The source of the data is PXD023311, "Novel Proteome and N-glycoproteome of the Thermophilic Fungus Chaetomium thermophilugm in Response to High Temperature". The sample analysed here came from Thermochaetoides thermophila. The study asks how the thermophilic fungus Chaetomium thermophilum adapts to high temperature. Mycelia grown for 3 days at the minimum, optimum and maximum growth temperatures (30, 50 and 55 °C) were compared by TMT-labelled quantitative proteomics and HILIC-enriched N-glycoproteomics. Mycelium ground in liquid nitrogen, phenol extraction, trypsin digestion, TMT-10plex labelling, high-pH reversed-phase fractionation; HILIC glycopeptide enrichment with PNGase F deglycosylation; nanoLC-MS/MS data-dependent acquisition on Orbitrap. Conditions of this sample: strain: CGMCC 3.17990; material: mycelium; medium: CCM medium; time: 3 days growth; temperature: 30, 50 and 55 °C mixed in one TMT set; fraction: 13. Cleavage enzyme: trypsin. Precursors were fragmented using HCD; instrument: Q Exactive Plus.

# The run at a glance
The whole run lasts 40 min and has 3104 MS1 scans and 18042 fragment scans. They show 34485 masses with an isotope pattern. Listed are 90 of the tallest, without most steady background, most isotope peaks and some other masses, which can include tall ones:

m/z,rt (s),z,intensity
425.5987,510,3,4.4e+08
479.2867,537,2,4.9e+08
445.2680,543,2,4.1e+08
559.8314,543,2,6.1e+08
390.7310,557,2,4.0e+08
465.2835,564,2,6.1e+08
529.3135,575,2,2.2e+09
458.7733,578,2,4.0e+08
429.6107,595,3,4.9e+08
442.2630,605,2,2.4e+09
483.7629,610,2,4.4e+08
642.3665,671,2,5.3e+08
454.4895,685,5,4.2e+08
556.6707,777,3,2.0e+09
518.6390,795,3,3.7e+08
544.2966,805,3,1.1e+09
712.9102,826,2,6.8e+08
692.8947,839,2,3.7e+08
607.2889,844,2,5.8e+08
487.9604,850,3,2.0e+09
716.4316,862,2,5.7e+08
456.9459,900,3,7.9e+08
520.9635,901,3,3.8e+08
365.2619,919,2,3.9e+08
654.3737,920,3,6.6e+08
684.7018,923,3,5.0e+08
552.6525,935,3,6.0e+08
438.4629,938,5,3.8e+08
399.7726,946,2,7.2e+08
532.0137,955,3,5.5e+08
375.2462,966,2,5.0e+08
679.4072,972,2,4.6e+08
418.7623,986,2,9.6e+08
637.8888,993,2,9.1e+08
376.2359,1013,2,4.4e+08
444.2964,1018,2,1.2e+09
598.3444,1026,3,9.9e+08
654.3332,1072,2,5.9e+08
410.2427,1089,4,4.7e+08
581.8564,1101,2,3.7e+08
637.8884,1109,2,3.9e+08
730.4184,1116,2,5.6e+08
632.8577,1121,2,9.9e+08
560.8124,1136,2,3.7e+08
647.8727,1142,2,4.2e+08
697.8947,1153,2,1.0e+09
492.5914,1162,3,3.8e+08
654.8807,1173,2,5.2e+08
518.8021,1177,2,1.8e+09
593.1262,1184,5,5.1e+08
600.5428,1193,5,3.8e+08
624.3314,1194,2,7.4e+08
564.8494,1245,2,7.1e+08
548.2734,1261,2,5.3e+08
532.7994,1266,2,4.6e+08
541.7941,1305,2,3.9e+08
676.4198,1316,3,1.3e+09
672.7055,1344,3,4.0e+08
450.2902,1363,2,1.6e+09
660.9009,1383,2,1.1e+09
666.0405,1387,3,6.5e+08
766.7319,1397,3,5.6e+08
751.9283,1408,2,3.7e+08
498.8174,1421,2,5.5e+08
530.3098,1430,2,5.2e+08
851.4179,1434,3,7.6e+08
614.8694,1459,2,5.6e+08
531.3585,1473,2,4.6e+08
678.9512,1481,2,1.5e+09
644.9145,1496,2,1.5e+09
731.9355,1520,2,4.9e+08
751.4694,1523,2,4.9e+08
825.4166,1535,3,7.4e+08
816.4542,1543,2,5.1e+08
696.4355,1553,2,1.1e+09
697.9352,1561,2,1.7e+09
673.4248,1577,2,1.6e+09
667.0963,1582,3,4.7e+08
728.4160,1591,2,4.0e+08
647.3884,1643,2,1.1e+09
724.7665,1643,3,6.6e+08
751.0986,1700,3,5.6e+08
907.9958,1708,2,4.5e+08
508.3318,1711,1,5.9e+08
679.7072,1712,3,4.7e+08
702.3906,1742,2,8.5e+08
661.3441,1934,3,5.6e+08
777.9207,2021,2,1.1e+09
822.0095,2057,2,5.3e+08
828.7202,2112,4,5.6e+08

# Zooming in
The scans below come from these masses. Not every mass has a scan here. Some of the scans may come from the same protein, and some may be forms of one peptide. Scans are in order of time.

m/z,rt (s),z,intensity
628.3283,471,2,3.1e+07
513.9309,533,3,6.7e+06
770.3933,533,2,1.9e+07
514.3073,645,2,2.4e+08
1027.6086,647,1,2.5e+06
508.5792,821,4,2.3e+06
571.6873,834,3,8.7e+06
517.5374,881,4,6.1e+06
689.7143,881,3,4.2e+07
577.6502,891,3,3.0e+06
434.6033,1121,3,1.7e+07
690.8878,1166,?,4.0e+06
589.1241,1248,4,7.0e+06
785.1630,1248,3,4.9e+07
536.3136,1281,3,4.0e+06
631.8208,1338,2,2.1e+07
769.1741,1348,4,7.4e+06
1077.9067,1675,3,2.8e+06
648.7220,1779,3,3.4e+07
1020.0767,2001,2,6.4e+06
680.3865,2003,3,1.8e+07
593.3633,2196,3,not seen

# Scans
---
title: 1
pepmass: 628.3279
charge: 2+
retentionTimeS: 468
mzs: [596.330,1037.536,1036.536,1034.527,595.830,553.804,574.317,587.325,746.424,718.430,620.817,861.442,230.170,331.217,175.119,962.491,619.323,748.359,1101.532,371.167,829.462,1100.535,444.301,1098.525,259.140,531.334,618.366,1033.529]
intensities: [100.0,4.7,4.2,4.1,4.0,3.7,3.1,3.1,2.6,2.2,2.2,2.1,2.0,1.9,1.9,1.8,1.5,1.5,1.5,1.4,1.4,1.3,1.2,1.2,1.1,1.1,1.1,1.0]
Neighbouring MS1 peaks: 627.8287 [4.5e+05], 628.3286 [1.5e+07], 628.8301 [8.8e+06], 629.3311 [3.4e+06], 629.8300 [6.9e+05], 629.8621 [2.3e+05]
Candidates:
1) [+229.1629]-TLSSQM[+15.9949]STR | fairly high
Protein: Endoplasmic reticulum chaperone BiP (CTHT_0044200, G0S916, Chaetomium thermophilum)
Annotation:
- 175.119: y1
- 331.217: b1
- 444.301: b2
- 531.334: b3
- 618.366: b4
- 746.424: b5
- 259.140: y2-NH3
- 748.359: y7-CH4SO
- 861.442: y8-CH4SO
- 829.462: b6-CH4SO
- 718.430: a5
- 596.330: precursor-CH4SO 2+
- 619.323: precursor-H2O 2+
- 230.170: cleaved tag

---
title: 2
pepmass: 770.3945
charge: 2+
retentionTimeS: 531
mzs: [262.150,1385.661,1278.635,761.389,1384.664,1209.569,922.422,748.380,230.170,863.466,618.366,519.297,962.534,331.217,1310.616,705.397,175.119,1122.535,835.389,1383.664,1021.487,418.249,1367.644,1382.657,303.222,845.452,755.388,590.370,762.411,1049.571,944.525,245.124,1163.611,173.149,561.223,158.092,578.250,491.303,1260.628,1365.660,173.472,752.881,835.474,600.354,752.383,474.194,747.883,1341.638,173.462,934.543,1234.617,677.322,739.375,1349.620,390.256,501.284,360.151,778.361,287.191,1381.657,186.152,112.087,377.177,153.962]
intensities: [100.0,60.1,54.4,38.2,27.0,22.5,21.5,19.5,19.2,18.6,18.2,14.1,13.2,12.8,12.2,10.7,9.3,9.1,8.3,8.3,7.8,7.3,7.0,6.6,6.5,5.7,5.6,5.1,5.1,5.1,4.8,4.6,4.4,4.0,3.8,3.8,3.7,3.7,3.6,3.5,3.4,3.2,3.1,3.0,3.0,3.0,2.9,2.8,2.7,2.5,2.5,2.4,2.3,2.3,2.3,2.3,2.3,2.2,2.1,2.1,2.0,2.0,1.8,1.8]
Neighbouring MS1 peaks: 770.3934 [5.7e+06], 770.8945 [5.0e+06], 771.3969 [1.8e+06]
Candidates:
1) [+229.1629]-TSTVSGTVSNDSR | high
Protein: Secreted protein (CTHT_0055900, G0SC47, Chaetomium thermophilum)
Annotation:
- 175.119: y1
- 262.150: y2
- 377.177: y3
- 578.250: y5
- 677.322: y6
- 778.361: y7
- 835.389: y8
- 922.422: y9
- 1021.487: y10
- 1122.535: y11
- 1209.569: y12
- 331.217: b1
- 418.249: b2
- 519.297: b3
- 618.366: b4
- 705.397: b5
- 762.411: b6
- 863.466: b7
- 962.534: b8
- 1049.571: b9
- 1163.611: b10
- 1278.635: b11
- 1365.660: b12
- 158.092: y1-NH3
- 245.124: y2-NH3
- 360.151: y3-NH3
- 474.194: y4-NH3
- 561.223: y5-NH3
- 501.284: b3-H2O
- 600.354: b4-H2O
- 845.452: b7-H2O
- 944.525: b8-H2O
- 1260.628: b11-H2O
- 303.222: a1
- 390.256: a2
- 491.303: a3
- 590.370: a4
- 835.474: a7
- 934.543: a8
- 761.389: precursor-H2O 2+
- 112.087: imm(R-NH3)
- 230.170: cleaved tag

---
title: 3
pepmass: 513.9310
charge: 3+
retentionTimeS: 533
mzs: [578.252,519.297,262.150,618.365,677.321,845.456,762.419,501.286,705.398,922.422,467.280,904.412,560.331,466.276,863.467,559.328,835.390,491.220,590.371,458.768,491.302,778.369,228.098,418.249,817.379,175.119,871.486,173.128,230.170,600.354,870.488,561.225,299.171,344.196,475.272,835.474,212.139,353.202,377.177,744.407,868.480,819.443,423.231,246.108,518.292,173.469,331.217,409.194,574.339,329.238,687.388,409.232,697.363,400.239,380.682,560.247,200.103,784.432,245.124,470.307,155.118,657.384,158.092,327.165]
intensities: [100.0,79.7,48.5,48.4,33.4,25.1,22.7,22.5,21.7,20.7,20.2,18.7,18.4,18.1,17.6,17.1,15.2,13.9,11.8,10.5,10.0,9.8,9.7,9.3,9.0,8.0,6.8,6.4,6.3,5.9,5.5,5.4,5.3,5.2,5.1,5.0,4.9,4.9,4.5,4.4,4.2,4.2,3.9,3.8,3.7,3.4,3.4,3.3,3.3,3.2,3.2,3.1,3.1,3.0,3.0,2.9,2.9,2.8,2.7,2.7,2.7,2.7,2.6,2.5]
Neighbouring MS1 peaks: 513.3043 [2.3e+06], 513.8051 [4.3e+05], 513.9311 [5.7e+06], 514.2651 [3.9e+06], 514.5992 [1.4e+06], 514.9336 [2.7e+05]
Same neutral mass as scan 2, at another charge and at about the same time. Shared peaks include that scan's y1, y2, y3, y5, y6, y7, y8 and y9.
Candidates:
1) [+229.1629]-TSTVSGTVSNDSR | high
Protein: Secreted protein (CTHT_0055900, G0SC47, Chaetomium thermophilum)
Annotation:
- 175.119: y1
- 262.150: y2
- 377.177: y3
- 491.220: y4
- 578.252: y5
- 677.321: y6
- 778.369: y7
- 835.390: y8
- 922.422: y9
- 331.217: b1
- 418.249: b2
- 519.297: b3
- 618.365: b4
- 705.398: b5
- 762.419: b6
- 863.467: b7
- 158.092: y1-NH3
- 245.124: y2-NH3
- 560.247: y5-H2O
- 561.225: y5-NH3
- 380.682: y7-H2O 2+
- 817.379: y8-H2O
- 409.194: y8-H2O 2+
- 904.412: y9-H2O
- 400.239: b2-H2O
- 501.286: b3-H2O
- 600.354: b4-H2O
- 687.388: b5-H2O
- 744.407: b6-H2O
- 845.456: b7-H2O
- 491.302: a3
- 590.371: a4
- 835.474: a7
- 228.098: internal SGT-H2O
- 246.108: internal SGT
- 230.170: cleaved tag

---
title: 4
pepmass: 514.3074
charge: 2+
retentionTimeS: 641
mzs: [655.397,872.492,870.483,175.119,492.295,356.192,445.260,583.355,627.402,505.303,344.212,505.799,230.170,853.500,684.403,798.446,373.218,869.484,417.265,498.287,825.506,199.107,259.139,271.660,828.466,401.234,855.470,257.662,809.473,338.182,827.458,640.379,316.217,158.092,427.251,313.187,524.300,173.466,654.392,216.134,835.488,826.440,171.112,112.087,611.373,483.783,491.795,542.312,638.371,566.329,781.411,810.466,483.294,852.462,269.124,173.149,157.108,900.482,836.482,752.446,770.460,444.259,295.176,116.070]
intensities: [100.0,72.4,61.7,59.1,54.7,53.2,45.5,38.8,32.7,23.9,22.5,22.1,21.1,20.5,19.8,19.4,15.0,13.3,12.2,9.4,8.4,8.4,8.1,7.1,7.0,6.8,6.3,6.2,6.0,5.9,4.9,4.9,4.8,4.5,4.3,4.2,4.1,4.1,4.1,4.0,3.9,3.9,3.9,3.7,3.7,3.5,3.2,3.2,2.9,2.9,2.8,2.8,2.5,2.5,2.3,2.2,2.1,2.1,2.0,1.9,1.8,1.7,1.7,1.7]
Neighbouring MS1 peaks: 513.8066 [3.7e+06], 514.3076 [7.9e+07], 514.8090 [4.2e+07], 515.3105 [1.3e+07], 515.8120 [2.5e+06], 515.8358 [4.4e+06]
Candidates:
1) [+229.1629]-NTPIPTR | high
Protein: Endoplasmic reticulum chaperone BiP (CTHT_0044200, G0S916, Chaetomium thermophilum)
Annotation:
- 175.119: y1
- 373.218: y3
- 583.355: y5
- 684.403: y6
- 344.212: b1
- 445.260: b2
- 542.312: b3
- 655.397: b4
- 752.446: b5
- 853.500: b6
- 157.108: y1-H2O
- 158.092: y1-NH3
- 259.139: y2-NH3
- 356.192: y3-NH3
- 566.329: y5-NH3
- 427.251: b2-H2O
- 524.300: b3-H2O
- 638.371: b4-NH3
- 835.488: b6-H2O
- 316.217: a1
- 417.265: a2
- 627.402: a4
- 825.506: a6
- 505.303: precursor-H2O 2+
- 505.799: precursor-NH3 2+
- 171.112: internal TP-CO
- 199.107: internal TP
- 112.087: imm(R-NH3)
- 230.170: cleaved tag

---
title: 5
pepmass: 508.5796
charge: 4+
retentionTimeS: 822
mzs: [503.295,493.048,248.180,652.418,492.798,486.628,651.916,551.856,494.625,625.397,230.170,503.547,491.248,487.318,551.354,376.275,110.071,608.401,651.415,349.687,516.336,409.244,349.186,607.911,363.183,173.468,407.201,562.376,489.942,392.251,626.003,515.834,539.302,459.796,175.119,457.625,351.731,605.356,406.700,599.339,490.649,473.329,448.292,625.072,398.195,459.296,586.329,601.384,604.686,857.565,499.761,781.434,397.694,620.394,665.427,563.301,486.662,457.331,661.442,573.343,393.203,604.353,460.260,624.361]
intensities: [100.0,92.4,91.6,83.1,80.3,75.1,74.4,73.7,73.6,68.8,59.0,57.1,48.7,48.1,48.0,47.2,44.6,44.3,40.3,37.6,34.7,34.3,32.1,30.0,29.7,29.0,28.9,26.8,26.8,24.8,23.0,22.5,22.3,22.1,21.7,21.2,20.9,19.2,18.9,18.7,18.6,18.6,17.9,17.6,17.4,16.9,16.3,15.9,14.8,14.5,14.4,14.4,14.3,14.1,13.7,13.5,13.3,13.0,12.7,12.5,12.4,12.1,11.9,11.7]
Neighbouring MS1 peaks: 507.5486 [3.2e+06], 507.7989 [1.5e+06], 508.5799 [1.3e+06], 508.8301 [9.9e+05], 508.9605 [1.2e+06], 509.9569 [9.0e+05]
Candidates:
1) [+229.1629]-K[+229.1629]DDK[+229.1629]PVVSVK[+229.1629] | medium
Protein: Endoplasmic reticulum chaperone BiP (CTHT_0044200, G0S916, Chaetomium thermophilum), if the peptide is right
Annotation:
- 376.275: y1
- 562.376: y3
- 661.442: y4
- 857.565: y6
- 607.911: y7 2+
- 665.427: y8 2+
- 351.731: b2 2+
- 409.244: b3 2+
- 392.251: b4 3+
- 457.625: b6 3+
- 490.649: b7 3+
- 457.331: y2-H2O
- 230.170: cleaved tag

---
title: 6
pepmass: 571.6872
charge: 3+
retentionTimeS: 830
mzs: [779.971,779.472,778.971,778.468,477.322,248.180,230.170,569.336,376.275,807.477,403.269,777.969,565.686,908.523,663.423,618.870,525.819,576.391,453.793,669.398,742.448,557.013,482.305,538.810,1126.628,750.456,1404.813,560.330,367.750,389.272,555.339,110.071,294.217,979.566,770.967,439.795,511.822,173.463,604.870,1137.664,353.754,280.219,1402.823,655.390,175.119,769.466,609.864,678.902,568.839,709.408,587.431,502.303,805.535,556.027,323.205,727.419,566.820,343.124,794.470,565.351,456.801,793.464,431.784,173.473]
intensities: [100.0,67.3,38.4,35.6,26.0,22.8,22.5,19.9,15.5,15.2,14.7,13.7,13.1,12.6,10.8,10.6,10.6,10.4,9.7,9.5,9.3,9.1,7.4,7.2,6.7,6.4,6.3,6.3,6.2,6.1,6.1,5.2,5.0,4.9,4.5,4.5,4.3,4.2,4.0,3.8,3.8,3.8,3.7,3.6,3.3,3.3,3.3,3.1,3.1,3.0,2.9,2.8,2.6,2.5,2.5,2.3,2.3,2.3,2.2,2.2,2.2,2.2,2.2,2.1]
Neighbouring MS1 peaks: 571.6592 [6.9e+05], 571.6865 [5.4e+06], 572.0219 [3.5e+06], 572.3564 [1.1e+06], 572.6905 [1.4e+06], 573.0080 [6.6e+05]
Candidates:
1) [+229.1629]-K[+229.1629]FATGSSVTK[+229.1629] | high
Protein: Translation machinery-associated protein 22 (CTHT_0003250, G0RZK2, Chaetomium thermophilum)
Annotation:
- 376.275: y1
- 477.322: y2
- 576.391: y3
- 663.423: y4
- 750.456: y5
- 807.477: y6
- 908.523: y7
- 979.566: y8
- 1126.628: y9
- 587.431: b1
- 294.217: b1 2+
- 367.750: b2 2+
- 805.535: b3
- 403.269: b3 2+
- 453.793: b4 2+
- 482.305: b5 2+
- 525.819: b6 2+
- 1137.664: b7
- 569.336: b7 2+
- 618.870: b8 2+
- 669.398: b9 2+
- 560.330: b7-H2O 2+
- 609.864: b8-H2O 2+
- 565.686: precursor-H2O 3+
- 230.170: cleaved tag

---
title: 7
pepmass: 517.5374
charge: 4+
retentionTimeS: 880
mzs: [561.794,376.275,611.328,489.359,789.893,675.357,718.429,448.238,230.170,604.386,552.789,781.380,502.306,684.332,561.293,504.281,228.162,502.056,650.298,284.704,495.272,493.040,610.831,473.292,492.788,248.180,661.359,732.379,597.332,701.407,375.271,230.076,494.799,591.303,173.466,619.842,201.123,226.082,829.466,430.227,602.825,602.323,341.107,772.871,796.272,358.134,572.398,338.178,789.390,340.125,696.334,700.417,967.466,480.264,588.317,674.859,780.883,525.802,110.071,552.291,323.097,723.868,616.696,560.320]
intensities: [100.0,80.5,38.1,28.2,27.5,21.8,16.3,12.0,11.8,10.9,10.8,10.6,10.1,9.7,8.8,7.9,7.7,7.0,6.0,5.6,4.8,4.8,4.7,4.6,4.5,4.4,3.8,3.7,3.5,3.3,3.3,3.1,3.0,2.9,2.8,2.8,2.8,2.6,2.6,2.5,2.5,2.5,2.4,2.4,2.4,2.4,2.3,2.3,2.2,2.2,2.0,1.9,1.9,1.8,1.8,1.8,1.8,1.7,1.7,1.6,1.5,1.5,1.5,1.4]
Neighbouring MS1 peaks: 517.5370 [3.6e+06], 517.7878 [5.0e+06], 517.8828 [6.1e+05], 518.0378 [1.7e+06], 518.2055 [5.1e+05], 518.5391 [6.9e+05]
Candidates:
1) [+229.1629]-W[+31.9898]SDK[+229.1629]DVQNDIK[+229.1629] | fairly high
Protein: Endoplasmic reticulum chaperone BiP (CTHT_0044200, G0S916, Chaetomium thermophilum)
Annotation:
- 376.275: y1
- 489.359: y2
- 604.386: y3
- 718.429: y4
- 448.238: b1
- 650.298: b3
- 504.281: b4 2+
- 561.794: b5 2+
- 611.328: b6 2+
- 675.357: b7 2+
- 732.379: b8 2+
- 789.893: b9 2+
- 700.417: y4-H2O
- 701.407: y4-NH3
- 829.466: y5-NH3
- 495.272: b4-H2O 2+
- 552.789: b5-H2O 2+
- 602.323: b6-H2O 2+
- 723.868: b8-NH3 2+
- 780.883: b9-H2O 2+
- 781.380: b9-NH3 2+
- 230.076: internal ND
- 358.134: internal QND
- 473.292: internal DK[+229.1629]
- 560.320: internal SDK[+229.1629]
- 588.317: internal DK[+229.1629]D
- 230.170: cleaved tag
- 602.825: b6-H2O 2+ M+1

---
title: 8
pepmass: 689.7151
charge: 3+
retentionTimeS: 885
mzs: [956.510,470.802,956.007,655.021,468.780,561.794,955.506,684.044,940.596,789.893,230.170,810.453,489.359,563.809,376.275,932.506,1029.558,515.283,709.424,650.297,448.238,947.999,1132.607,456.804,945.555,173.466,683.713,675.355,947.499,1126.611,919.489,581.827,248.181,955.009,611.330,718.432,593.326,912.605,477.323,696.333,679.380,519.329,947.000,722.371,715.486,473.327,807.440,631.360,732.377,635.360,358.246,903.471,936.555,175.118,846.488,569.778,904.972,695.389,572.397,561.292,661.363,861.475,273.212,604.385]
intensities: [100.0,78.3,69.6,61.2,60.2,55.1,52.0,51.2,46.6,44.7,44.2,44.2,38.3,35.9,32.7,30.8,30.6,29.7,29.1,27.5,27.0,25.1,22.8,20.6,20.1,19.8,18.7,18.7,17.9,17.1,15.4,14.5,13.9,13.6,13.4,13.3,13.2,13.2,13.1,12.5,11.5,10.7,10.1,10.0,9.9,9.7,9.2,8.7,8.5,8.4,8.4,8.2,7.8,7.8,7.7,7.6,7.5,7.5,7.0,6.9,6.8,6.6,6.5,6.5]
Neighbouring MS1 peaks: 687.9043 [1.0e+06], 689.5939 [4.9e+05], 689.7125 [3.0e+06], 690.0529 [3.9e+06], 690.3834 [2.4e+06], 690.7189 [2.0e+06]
Same neutral mass as scan 7, in a different charge state and at about the same time. Shared peaks include that scan's b6 2+, b7 2+, b8 2+, b9 2+, y1, y2, y3 and y4.
Candidates:
1) [+229.1629]-W[+31.9898]SDK[+229.1629]DVQNDIK[+229.1629] | fairly high
Protein: Endoplasmic reticulum chaperone BiP (CTHT_0044200, G0S916, Chaetomium thermophilum)
Annotation:
- 376.275: y1
- 489.359: y2
- 604.385: y3
- 718.432: y4
- 846.488: y5
- 945.555: y6
- 709.424: y8 2+
- 810.453: y10 2+
- 448.238: b1
- 650.297: b3
- 561.794: b5 2+
- 611.330: b6 2+
- 675.355: b7 2+
- 732.377: b8 2+
- 789.893: b9 2+
- 683.713: precursor-H2O 3+
- 684.044: precursor-NH3 3+
- 230.170: cleaved tag

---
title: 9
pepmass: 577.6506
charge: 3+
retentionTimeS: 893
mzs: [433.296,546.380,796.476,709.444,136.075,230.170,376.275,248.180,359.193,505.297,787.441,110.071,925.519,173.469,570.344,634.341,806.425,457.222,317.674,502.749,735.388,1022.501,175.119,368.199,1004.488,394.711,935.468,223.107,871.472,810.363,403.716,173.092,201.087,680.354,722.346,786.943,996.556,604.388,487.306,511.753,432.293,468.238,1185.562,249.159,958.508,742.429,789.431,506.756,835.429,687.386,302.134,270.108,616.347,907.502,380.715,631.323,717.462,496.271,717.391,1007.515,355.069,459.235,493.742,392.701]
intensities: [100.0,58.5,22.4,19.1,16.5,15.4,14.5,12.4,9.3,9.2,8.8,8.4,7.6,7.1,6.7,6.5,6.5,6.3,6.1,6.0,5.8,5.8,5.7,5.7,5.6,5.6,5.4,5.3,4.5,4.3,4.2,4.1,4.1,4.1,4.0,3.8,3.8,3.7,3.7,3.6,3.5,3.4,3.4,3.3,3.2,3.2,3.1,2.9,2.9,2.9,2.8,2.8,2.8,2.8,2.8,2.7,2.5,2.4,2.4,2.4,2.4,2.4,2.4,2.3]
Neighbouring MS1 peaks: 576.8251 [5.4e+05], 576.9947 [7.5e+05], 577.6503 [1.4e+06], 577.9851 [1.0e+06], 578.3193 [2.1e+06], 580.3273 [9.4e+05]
Candidates:
1) M[+15.9949]K[+229.1629]ETAESYLGK[+229.1629] | high
Protein: Endoplasmic reticulum chaperone BiP (CTHT_0044200, G0S916, Chaetomium thermophilum)
Annotation:
- 376.275: y1
- 433.296: y2
- 546.380: y3
- 709.444: y4
- 796.476: y5
- 925.519: y6
- 996.556: y7
- 505.297: b2
- 634.341: b3
- 317.674: b3 2+
- 735.388: b4
- 368.199: b4 2+
- 806.425: b5
- 403.716: b5 2+
- 935.468: b6
- 468.238: b6 2+
- 1022.501: b7
- 511.753: b7 2+
- 1185.562: b8
- 907.502: y6-H2O
- 570.344: b3-CH4SO
- 359.193: b4-H2O 2+
- 742.429: b5-CH4SO
- 394.711: b5-H2O 2+
- 871.472: b6-CH4SO
- 459.235: b6-H2O 2+
- 958.508: b7-CH4SO
- 1004.488: b7-H2O
- 502.749: b7-H2O 2+
- 173.092: internal TA
- 201.087: internal AE
- 302.134: internal ETA
- 487.306: internal K[+229.1629]E
- 136.075: imm(Y)
- 230.170: cleaved tag

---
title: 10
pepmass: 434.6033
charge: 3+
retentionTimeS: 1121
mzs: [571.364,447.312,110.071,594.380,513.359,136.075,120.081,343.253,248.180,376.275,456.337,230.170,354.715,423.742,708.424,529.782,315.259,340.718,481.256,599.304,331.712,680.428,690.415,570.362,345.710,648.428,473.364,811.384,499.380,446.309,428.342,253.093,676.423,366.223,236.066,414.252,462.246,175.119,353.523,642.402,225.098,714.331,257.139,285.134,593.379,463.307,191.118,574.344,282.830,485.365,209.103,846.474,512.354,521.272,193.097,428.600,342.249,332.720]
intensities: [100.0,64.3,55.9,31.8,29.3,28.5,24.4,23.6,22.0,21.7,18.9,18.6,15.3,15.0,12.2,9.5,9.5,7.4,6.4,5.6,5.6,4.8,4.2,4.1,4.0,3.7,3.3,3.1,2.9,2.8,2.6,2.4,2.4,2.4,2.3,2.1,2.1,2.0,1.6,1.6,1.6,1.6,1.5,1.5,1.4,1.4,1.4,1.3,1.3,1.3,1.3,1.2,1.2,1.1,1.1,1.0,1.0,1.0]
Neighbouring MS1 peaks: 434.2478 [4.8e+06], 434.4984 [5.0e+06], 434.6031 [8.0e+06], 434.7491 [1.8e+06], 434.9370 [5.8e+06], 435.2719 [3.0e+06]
Candidates:
1) [+229.1629]-IIN[+0.9840]HFAK[+229.1629] | high
Protein: Endoplasmic reticulum chaperone BiP (CTHT_0044200, G0S916, Chaetomium thermophilum)
Annotation:
- 376.275: y1
- 447.312: y2
- 594.380: y3
- 366.223: y4 2+
- 343.253: b1
- 456.337: b2
- 571.364: b3
- 708.424: b4
- 354.715: b4 2+
- 690.415: b4-H2O
- 345.710: b4-H2O 2+
- 315.259: a1
- 428.342: a2
- 680.428: a4
- 428.600: precursor-H2O 3+
- 225.098: internal N[+0.9840]H-CO
- 253.093: internal N[+0.9840]H
- 257.139: internal HF-CO
- 285.134: internal HF
- 110.071: imm(H)
- 120.081: imm(F)
- 230.170: cleaved tag

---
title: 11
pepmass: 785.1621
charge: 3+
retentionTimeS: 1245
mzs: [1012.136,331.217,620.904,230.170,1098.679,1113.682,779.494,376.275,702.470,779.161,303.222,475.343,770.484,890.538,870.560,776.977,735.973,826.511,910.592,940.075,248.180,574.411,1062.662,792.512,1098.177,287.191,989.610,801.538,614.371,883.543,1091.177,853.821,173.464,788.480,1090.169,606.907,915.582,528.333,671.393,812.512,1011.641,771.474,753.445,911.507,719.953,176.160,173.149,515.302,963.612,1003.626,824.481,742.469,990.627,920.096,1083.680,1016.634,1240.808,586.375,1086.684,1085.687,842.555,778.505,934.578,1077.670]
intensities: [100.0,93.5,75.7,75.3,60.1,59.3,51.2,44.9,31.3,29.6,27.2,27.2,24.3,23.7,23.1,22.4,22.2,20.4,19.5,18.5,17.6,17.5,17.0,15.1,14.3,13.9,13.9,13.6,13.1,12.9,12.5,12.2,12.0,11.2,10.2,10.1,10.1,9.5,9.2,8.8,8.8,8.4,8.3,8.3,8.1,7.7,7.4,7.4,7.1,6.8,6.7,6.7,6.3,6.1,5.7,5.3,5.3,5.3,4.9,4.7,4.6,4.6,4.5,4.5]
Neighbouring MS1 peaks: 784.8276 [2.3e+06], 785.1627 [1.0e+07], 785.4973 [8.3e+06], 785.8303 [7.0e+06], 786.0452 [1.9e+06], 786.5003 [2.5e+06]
Candidates:
1) [+229.1629]-TPSVGVIK[+229.1629]PTNVQVVK[+229.1629] | high
Protein: Signal peptidase subunit 3 (CTHT_0028510, G0S7R1, Chaetomium thermophilum)
Annotation:
- 376.275: y1
- 475.343: y2
- 574.411: y3
- 702.470: y4
- 801.538: y5
- 915.582: y6
- 1016.634: y7
- 1113.682: y8
- 735.973: y9 2+
- 792.512: y10 2+
- 870.560: y12 2+
- 920.096: y13 2+
- 963.612: y14 2+
- 1012.136: y15 2+
- 331.217: b1
- 515.302: b3
- 614.371: b4
- 671.393: b5
- 883.543: b7
- 1240.808: b8
- 620.904: b8 2+
- 719.953: b10 2+
- 776.977: b11 2+
- 826.511: b12 2+
- 890.538: b13 2+
- 940.075: b14 2+
- 989.610: b15 2+
- 1003.626: y15-NH3 2+
- 303.222: a1
- 586.375: a4
- 779.161: precursor-H2O 3+
- 779.494: precursor-NH3 3+
- 230.170: cleaved tag

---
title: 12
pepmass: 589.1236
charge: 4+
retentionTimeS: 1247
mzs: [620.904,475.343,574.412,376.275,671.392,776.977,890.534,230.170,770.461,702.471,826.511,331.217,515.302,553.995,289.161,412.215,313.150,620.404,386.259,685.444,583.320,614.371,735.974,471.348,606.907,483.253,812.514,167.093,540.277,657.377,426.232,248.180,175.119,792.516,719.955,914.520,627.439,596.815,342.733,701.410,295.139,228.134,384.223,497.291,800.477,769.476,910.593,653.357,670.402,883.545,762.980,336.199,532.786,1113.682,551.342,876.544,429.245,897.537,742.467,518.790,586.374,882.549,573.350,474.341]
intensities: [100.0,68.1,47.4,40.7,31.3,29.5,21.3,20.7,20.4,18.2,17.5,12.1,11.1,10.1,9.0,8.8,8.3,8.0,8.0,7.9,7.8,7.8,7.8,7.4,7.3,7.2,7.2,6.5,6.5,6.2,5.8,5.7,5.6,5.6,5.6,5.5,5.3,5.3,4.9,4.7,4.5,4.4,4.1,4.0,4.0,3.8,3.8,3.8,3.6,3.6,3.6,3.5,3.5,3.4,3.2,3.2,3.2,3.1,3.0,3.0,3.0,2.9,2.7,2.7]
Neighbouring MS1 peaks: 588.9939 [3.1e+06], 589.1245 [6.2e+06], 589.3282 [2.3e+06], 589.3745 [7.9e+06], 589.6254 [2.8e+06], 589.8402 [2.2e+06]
The same neutral mass as scan 11, at another charge and at about the same time. Recurring here: that scan's b13 2+, y1, y2, y3, y4, y8, y9 2+ and y10 2+.
Candidates:
1) [+229.1629]-TPSVGVIK[+229.1629]PTNVQVVK[+229.1629] | high
Protein: Signal peptidase subunit 3 (CTHT_0028510, G0S7R1, Chaetomium thermophilum)
Annotation:
- 376.275: y1
- 475.343: y2
- 574.412: y3
- 702.471: y4
- 1113.682: y8
- 735.974: y9 2+
- 792.516: y10 2+
- 331.217: b1
- 515.302: b3
- 614.371: b4
- 671.392: b5
- 770.461: b6
- 883.545: b7
- 620.904: b8 2+
- 719.955: b10 2+
- 776.977: b11 2+
- 826.511: b12 2+
- 890.534: b13 2+
- 685.444: y4-NH3
- 497.291: b3-H2O
- 586.374: a4
- 742.467: a6
- 228.134: internal VQ
- 295.139: internal PTN-H2O
- 313.150: internal PTN
- 471.348: internal IK[+229.1629]
- 540.277: internal PTNVQ
- 627.439: internal GVIK[+229.1629]
- 230.170: cleaved tag

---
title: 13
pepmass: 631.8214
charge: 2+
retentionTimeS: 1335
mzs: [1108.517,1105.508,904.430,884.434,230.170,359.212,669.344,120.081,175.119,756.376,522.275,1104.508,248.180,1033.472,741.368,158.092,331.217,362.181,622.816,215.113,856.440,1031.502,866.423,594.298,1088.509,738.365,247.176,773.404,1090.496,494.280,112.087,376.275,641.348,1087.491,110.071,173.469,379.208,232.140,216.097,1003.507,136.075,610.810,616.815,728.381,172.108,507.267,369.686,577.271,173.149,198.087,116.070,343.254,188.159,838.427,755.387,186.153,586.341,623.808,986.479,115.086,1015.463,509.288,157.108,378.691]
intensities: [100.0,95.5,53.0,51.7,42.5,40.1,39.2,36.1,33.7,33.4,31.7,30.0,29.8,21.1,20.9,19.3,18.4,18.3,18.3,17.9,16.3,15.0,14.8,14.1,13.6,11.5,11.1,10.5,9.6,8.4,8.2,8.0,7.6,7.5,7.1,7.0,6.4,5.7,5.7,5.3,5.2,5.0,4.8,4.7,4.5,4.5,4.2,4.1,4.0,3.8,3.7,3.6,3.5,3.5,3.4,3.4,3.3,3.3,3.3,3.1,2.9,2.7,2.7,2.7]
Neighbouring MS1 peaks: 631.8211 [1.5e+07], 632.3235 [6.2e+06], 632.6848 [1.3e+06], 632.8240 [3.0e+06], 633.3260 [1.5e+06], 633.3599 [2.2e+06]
Candidates:
1) [+229.1629]-EYFSQFGR | high
Protein: RRM domain-containing protein (CTHT_0062490, G0SE55, Chaetomium thermophilum)
Annotation:
- 175.119: y1
- 232.140: y2
- 379.208: y3
- 507.267: y4
- 594.298: y5
- 741.368: y6
- 904.430: y7
- 359.212: b1
- 522.275: b2
- 669.344: b3
- 756.376: b4
- 884.434: b5
- 1031.502: b6
- 157.108: y1-H2O
- 158.092: y1-NH3
- 215.113: y2-NH3
- 362.181: y3-NH3
- 577.271: y5-NH3
- 738.365: b4-H2O
- 866.423: b5-H2O
- 331.217: a1
- 494.280: a2
- 641.348: a3
- 728.381: a4
- 856.440: a5
- 1003.507: a6
- 622.816: precursor-H2O 2+
- 198.087: internal SQ-H2O
- 216.097: internal SQ
- 112.087: imm(R-NH3)
- 120.081: imm(F)
- 136.075: imm(Y)
- 230.170: cleaved tag

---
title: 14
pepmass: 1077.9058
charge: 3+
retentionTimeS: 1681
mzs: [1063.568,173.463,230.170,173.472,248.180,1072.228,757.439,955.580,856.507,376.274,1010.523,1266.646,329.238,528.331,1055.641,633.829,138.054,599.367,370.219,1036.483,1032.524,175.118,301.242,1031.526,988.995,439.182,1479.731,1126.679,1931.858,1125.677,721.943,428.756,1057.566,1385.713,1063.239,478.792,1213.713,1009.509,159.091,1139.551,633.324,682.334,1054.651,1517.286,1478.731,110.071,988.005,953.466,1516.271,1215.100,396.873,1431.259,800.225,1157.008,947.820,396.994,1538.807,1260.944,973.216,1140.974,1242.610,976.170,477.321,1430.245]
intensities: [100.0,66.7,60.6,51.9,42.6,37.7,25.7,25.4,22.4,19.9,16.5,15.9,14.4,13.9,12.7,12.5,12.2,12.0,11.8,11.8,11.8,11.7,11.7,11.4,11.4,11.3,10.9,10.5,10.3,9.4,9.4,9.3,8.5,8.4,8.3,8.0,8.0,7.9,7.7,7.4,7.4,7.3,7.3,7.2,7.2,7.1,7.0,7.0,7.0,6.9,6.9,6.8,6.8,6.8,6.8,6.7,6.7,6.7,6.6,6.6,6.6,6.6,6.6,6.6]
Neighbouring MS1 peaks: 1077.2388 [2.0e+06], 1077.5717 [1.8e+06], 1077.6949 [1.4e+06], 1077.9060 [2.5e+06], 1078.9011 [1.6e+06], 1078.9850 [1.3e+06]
Candidates: unknown

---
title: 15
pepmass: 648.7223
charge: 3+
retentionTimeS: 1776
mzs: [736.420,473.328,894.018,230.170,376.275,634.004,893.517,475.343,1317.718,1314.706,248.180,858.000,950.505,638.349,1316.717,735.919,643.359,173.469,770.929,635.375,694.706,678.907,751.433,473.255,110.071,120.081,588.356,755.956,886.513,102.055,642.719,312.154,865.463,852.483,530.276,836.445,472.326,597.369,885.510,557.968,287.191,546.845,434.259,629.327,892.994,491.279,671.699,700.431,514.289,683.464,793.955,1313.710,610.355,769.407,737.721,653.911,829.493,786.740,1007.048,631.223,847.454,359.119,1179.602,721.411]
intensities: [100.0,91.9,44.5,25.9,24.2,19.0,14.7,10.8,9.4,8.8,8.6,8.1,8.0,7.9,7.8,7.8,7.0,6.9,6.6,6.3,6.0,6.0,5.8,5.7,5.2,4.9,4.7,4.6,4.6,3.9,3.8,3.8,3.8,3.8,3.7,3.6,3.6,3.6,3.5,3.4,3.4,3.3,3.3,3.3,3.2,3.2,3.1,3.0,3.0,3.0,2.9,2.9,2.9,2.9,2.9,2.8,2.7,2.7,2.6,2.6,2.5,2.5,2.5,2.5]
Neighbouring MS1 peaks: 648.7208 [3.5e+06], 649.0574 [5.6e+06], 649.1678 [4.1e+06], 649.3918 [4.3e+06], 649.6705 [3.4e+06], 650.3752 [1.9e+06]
Candidates:
1) [+229.1629]-GFGFLTFK[+229.1629]DPK[+229.1629] | high
Protein: RRM domain-containing protein (CTHT_0062490, G0SE55, Chaetomium thermophilum)
Annotation:
- 376.275: y1
- 473.328: y2
- 588.356: y3
- 546.845: y5 2+
- 597.369: y6 2+
- 653.911: y7 2+
- 755.956: y9 2+
- 829.493: y10 2+
- 287.191: b1
- 434.259: b2
- 491.279: b3
- 638.349: b4
- 751.433: b5
- 852.483: b6
- 678.907: b8 2+
- 736.420: b9 2+
- 610.355: a4
- 642.719: precursor-H2O 3+
- 721.411: internal TFK[+229.1629]D
- 120.081: imm(F)
- 230.170: cleaved tag

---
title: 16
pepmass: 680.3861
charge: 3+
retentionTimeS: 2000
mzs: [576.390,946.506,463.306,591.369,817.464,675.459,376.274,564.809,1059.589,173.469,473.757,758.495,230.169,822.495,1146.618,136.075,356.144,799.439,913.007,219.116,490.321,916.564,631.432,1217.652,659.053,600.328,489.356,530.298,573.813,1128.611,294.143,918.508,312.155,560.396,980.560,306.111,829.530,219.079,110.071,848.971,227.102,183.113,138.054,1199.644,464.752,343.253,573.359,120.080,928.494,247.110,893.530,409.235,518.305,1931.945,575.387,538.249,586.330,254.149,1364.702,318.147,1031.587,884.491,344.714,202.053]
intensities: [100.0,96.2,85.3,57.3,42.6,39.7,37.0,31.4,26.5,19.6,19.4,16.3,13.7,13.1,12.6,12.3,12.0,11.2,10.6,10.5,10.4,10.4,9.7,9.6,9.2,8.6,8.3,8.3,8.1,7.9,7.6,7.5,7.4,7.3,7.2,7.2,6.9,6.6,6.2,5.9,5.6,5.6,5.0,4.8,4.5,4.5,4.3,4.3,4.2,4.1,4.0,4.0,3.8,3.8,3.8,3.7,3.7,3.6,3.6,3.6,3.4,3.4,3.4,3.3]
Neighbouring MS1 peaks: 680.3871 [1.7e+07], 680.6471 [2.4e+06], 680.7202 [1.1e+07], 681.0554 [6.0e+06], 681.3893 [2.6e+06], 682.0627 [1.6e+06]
Candidates:
1) [+229.1629]-IFTPEEISAM[+15.9949]VLSK[+229.1629] | high
Protein: Endoplasmic reticulum chaperone BiP (CTHT_0044200, G0S916, Chaetomium thermophilum)
Annotation:
- 376.274: y1
- 463.306: y2
- 576.390: y3
- 675.459: y4
- 822.495: y5
- 893.530: y6
- 980.560: y7
- 343.253: b1
- 490.321: b2
- 591.369: b3
- 817.464: b5
- 946.506: b6
- 1059.589: b7
- 1146.618: b8
- 1217.652: b9
- 1364.702: b10
- 758.495: y5-CH4SO
- 829.530: y6-CH4SO
- 916.564: y7-CH4SO
- 573.359: b3-H2O
- 928.494: b6-H2O
- 1128.611: b8-H2O
- 1199.644: b9-H2O
- 918.508: a6
- 659.053: precursor-CH4SO 3+
- 219.079: internal AM[+15.9949]
- 219.116: internal M[+15.9949]V-CO
- 227.102: internal PE
- 247.110: internal M[+15.9949]V
- 306.111: internal SAM[+15.9949]
- 318.147: internal AM[+15.9949]V
- 356.144: internal PEE
- 120.080: imm(F)
- 230.169: cleaved tag

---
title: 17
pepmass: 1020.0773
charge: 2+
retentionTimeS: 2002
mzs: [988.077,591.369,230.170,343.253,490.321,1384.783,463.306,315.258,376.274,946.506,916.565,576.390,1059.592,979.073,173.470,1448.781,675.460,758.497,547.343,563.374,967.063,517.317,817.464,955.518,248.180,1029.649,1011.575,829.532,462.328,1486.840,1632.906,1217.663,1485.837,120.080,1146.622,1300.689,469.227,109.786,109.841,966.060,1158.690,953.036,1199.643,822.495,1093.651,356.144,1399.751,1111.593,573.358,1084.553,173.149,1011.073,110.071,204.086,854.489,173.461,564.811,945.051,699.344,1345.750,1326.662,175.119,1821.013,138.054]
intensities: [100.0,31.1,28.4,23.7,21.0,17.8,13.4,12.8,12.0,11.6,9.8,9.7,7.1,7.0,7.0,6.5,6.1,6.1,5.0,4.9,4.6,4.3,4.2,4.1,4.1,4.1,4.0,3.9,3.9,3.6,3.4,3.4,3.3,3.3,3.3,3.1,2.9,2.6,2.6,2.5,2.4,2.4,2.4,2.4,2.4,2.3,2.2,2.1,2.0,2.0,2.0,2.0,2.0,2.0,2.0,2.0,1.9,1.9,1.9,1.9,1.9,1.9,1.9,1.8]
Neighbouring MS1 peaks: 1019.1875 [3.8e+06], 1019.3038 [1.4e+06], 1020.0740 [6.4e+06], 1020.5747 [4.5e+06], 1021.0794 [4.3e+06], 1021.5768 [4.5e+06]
Same neutral mass as scan 16, at another charge and at about the same time. Shared peaks include that scan's b7, b8, b9, y1, y2, y3, y4 and y5.
Candidates:
1) [+229.1629]-IFTPEEISAM[+15.9949]VLSK[+229.1629] | high
Protein: Endoplasmic reticulum chaperone BiP (CTHT_0044200, G0S916, Chaetomium thermophilum)
Annotation:
- 376.274: y1
- 463.306: y2
- 576.390: y3
- 675.460: y4
- 822.495: y5
- 1093.651: y8
- 1448.781: y11
- 343.253: b1
- 490.321: b2
- 591.369: b3
- 817.464: b5
- 946.506: b6
- 1059.592: b7
- 1146.622: b8
- 1217.663: b9
- 758.497: y5-CH4SO
- 829.532: y6-CH4SO
- 916.565: y7-CH4SO
- 1029.649: y8-CH4SO
- 1158.690: y9-CH4SO
- 1384.783: y11-CH4SO
- 1485.837: y12-CH4SO
- 1632.906: y13-CH4SO
- 573.358: b3-H2O
- 1199.643: b9-H2O
- 1300.689: b10-CH4SO
- 315.258: a1
- 462.328: a2
- 563.374: a3
- 988.077: precursor-CH4SO 2+
- 1011.073: precursor-H2O 2+
- 356.144: internal PEE
- 469.227: internal PEEI
- 120.080: imm(F)
- 230.170: cleaved tag
- 1011.575: precursor-H2O 2+ M+1
- 1486.840: y12-CH4SO M+1

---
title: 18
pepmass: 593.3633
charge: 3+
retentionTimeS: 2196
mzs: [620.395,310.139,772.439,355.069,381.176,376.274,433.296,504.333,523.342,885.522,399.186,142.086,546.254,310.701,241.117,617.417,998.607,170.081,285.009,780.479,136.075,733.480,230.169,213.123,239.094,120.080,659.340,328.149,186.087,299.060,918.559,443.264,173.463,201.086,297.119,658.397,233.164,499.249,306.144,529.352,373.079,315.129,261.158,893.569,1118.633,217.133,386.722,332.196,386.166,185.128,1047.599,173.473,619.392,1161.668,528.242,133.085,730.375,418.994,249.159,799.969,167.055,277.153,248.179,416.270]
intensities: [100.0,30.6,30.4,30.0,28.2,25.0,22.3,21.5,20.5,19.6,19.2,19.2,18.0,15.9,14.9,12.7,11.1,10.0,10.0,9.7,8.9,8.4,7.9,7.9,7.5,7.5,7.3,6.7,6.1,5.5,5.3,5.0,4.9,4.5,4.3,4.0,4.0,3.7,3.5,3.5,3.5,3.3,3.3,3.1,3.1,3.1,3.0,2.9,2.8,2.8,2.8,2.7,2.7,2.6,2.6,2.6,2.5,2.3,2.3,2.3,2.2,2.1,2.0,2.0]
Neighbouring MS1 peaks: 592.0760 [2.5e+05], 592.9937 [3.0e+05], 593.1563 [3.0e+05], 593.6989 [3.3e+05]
Candidates:
1) [+229.1629]-SVLENILYLAGK[+229.1629] | high
Protein: sn-1-specific diacylglycerol lipase (CTHT_0011450, G0S0W2, Chaetomium thermophilum)
Annotation:
- 376.274: y1
- 433.296: y2
- 504.333: y3
- 617.417: y4
- 780.479: y5
- 893.569: y6
- 416.270: b2
- 529.352: b3
- 658.397: b4
- 772.439: b5
- 885.522: b6
- 998.607: b7
- 1161.668: b8
- 136.075: imm(Y)
- 230.169: cleaved tag

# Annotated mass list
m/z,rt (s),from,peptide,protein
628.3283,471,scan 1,[+229.1629]-TLSSQM[+15.9949]STR,Endoplasmic reticulum chaperone BiP (G0S916)
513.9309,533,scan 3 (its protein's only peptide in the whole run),[+229.1629]-TSTVSGTVSNDSR,Secreted protein (G0SC47) (rests on one peptide)
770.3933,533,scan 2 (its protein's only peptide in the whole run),[+229.1629]-TSTVSGTVSNDSR,Secreted protein (G0SC47) (rests on one peptide)
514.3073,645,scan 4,[+229.1629]-NTPIPTR,Endoplasmic reticulum chaperone BiP (G0S916)
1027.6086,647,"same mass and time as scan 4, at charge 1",[+229.1629]-NTPIPTR,Endoplasmic reticulum chaperone BiP (G0S916)
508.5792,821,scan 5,[+229.1629]-K[+229.1629]DDK[+229.1629]PVVSVK[+229.1629] (uncertain),"Endoplasmic reticulum chaperone BiP (G0S916), if the peptide is right"
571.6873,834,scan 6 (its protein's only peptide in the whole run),[+229.1629]-K[+229.1629]FATGSSVTK[+229.1629],Translation machinery-associated protein 22 (G0RZK2) (rests on one peptide)
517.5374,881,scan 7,[+229.1629]-W[+31.9898]SDK[+229.1629]DVQNDIK[+229.1629],Endoplasmic reticulum chaperone BiP (G0S916)
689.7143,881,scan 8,[+229.1629]-W[+31.9898]SDK[+229.1629]DVQNDIK[+229.1629],Endoplasmic reticulum chaperone BiP (G0S916)
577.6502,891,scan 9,M[+15.9949]K[+229.1629]ETAESYLGK[+229.1629],Endoplasmic reticulum chaperone BiP (G0S916)
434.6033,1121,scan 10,[+229.1629]-IIN[+0.9840]HFAK[+229.1629],Endoplasmic reticulum chaperone BiP (G0S916)
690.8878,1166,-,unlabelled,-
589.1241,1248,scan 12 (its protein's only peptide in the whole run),[+229.1629]-TPSVGVIK[+229.1629]PTNVQVVK[+229.1629],Signal peptidase subunit 3 (G0S7R1) (rests on one peptide)
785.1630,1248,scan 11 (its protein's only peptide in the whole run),[+229.1629]-TPSVGVIK[+229.1629]PTNVQVVK[+229.1629],Signal peptidase subunit 3 (G0S7R1) (rests on one peptide)
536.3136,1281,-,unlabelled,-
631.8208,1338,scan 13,[+229.1629]-EYFSQFGR,RRM domain-containing protein (G0SE55)
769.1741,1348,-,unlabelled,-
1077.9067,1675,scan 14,unlabelled,-
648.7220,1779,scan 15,[+229.1629]-GFGFLTFK[+229.1629]DPK[+229.1629],RRM domain-containing protein (G0SE55)
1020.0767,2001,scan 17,[+229.1629]-IFTPEEISAM[+15.9949]VLSK[+229.1629],Endoplasmic reticulum chaperone BiP (G0S916)
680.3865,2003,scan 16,[+229.1629]-IFTPEEISAM[+15.9949]VLSK[+229.1629],Endoplasmic reticulum chaperone BiP (G0S916)
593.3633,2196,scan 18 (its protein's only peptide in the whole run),[+229.1629]-SVLENILYLAGK[+229.1629],sn-1-specific diacylglycerol lipase (G0S0W2) (rests on one peptide)

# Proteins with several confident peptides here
- Scans 1, 4, 7, 8, 9, 10, 16 and 17: 6 peptides of Endoplasmic reticulum chaperone BiP (CTHT_0044200, G0S916, Chaetomium thermophilum). These scans cover residues 114-124, 149-173, 272-278, 308-316 and 450-456 of its 664 residues. Scan 5 may belong here too.
- Scans 13 and 15: 2 peptides of RRM domain-containing protein (CTHT_0062490, G0SE55, Chaetomium thermophilum). These scans cover residues 267-277 and 327-334 of its 700 residues.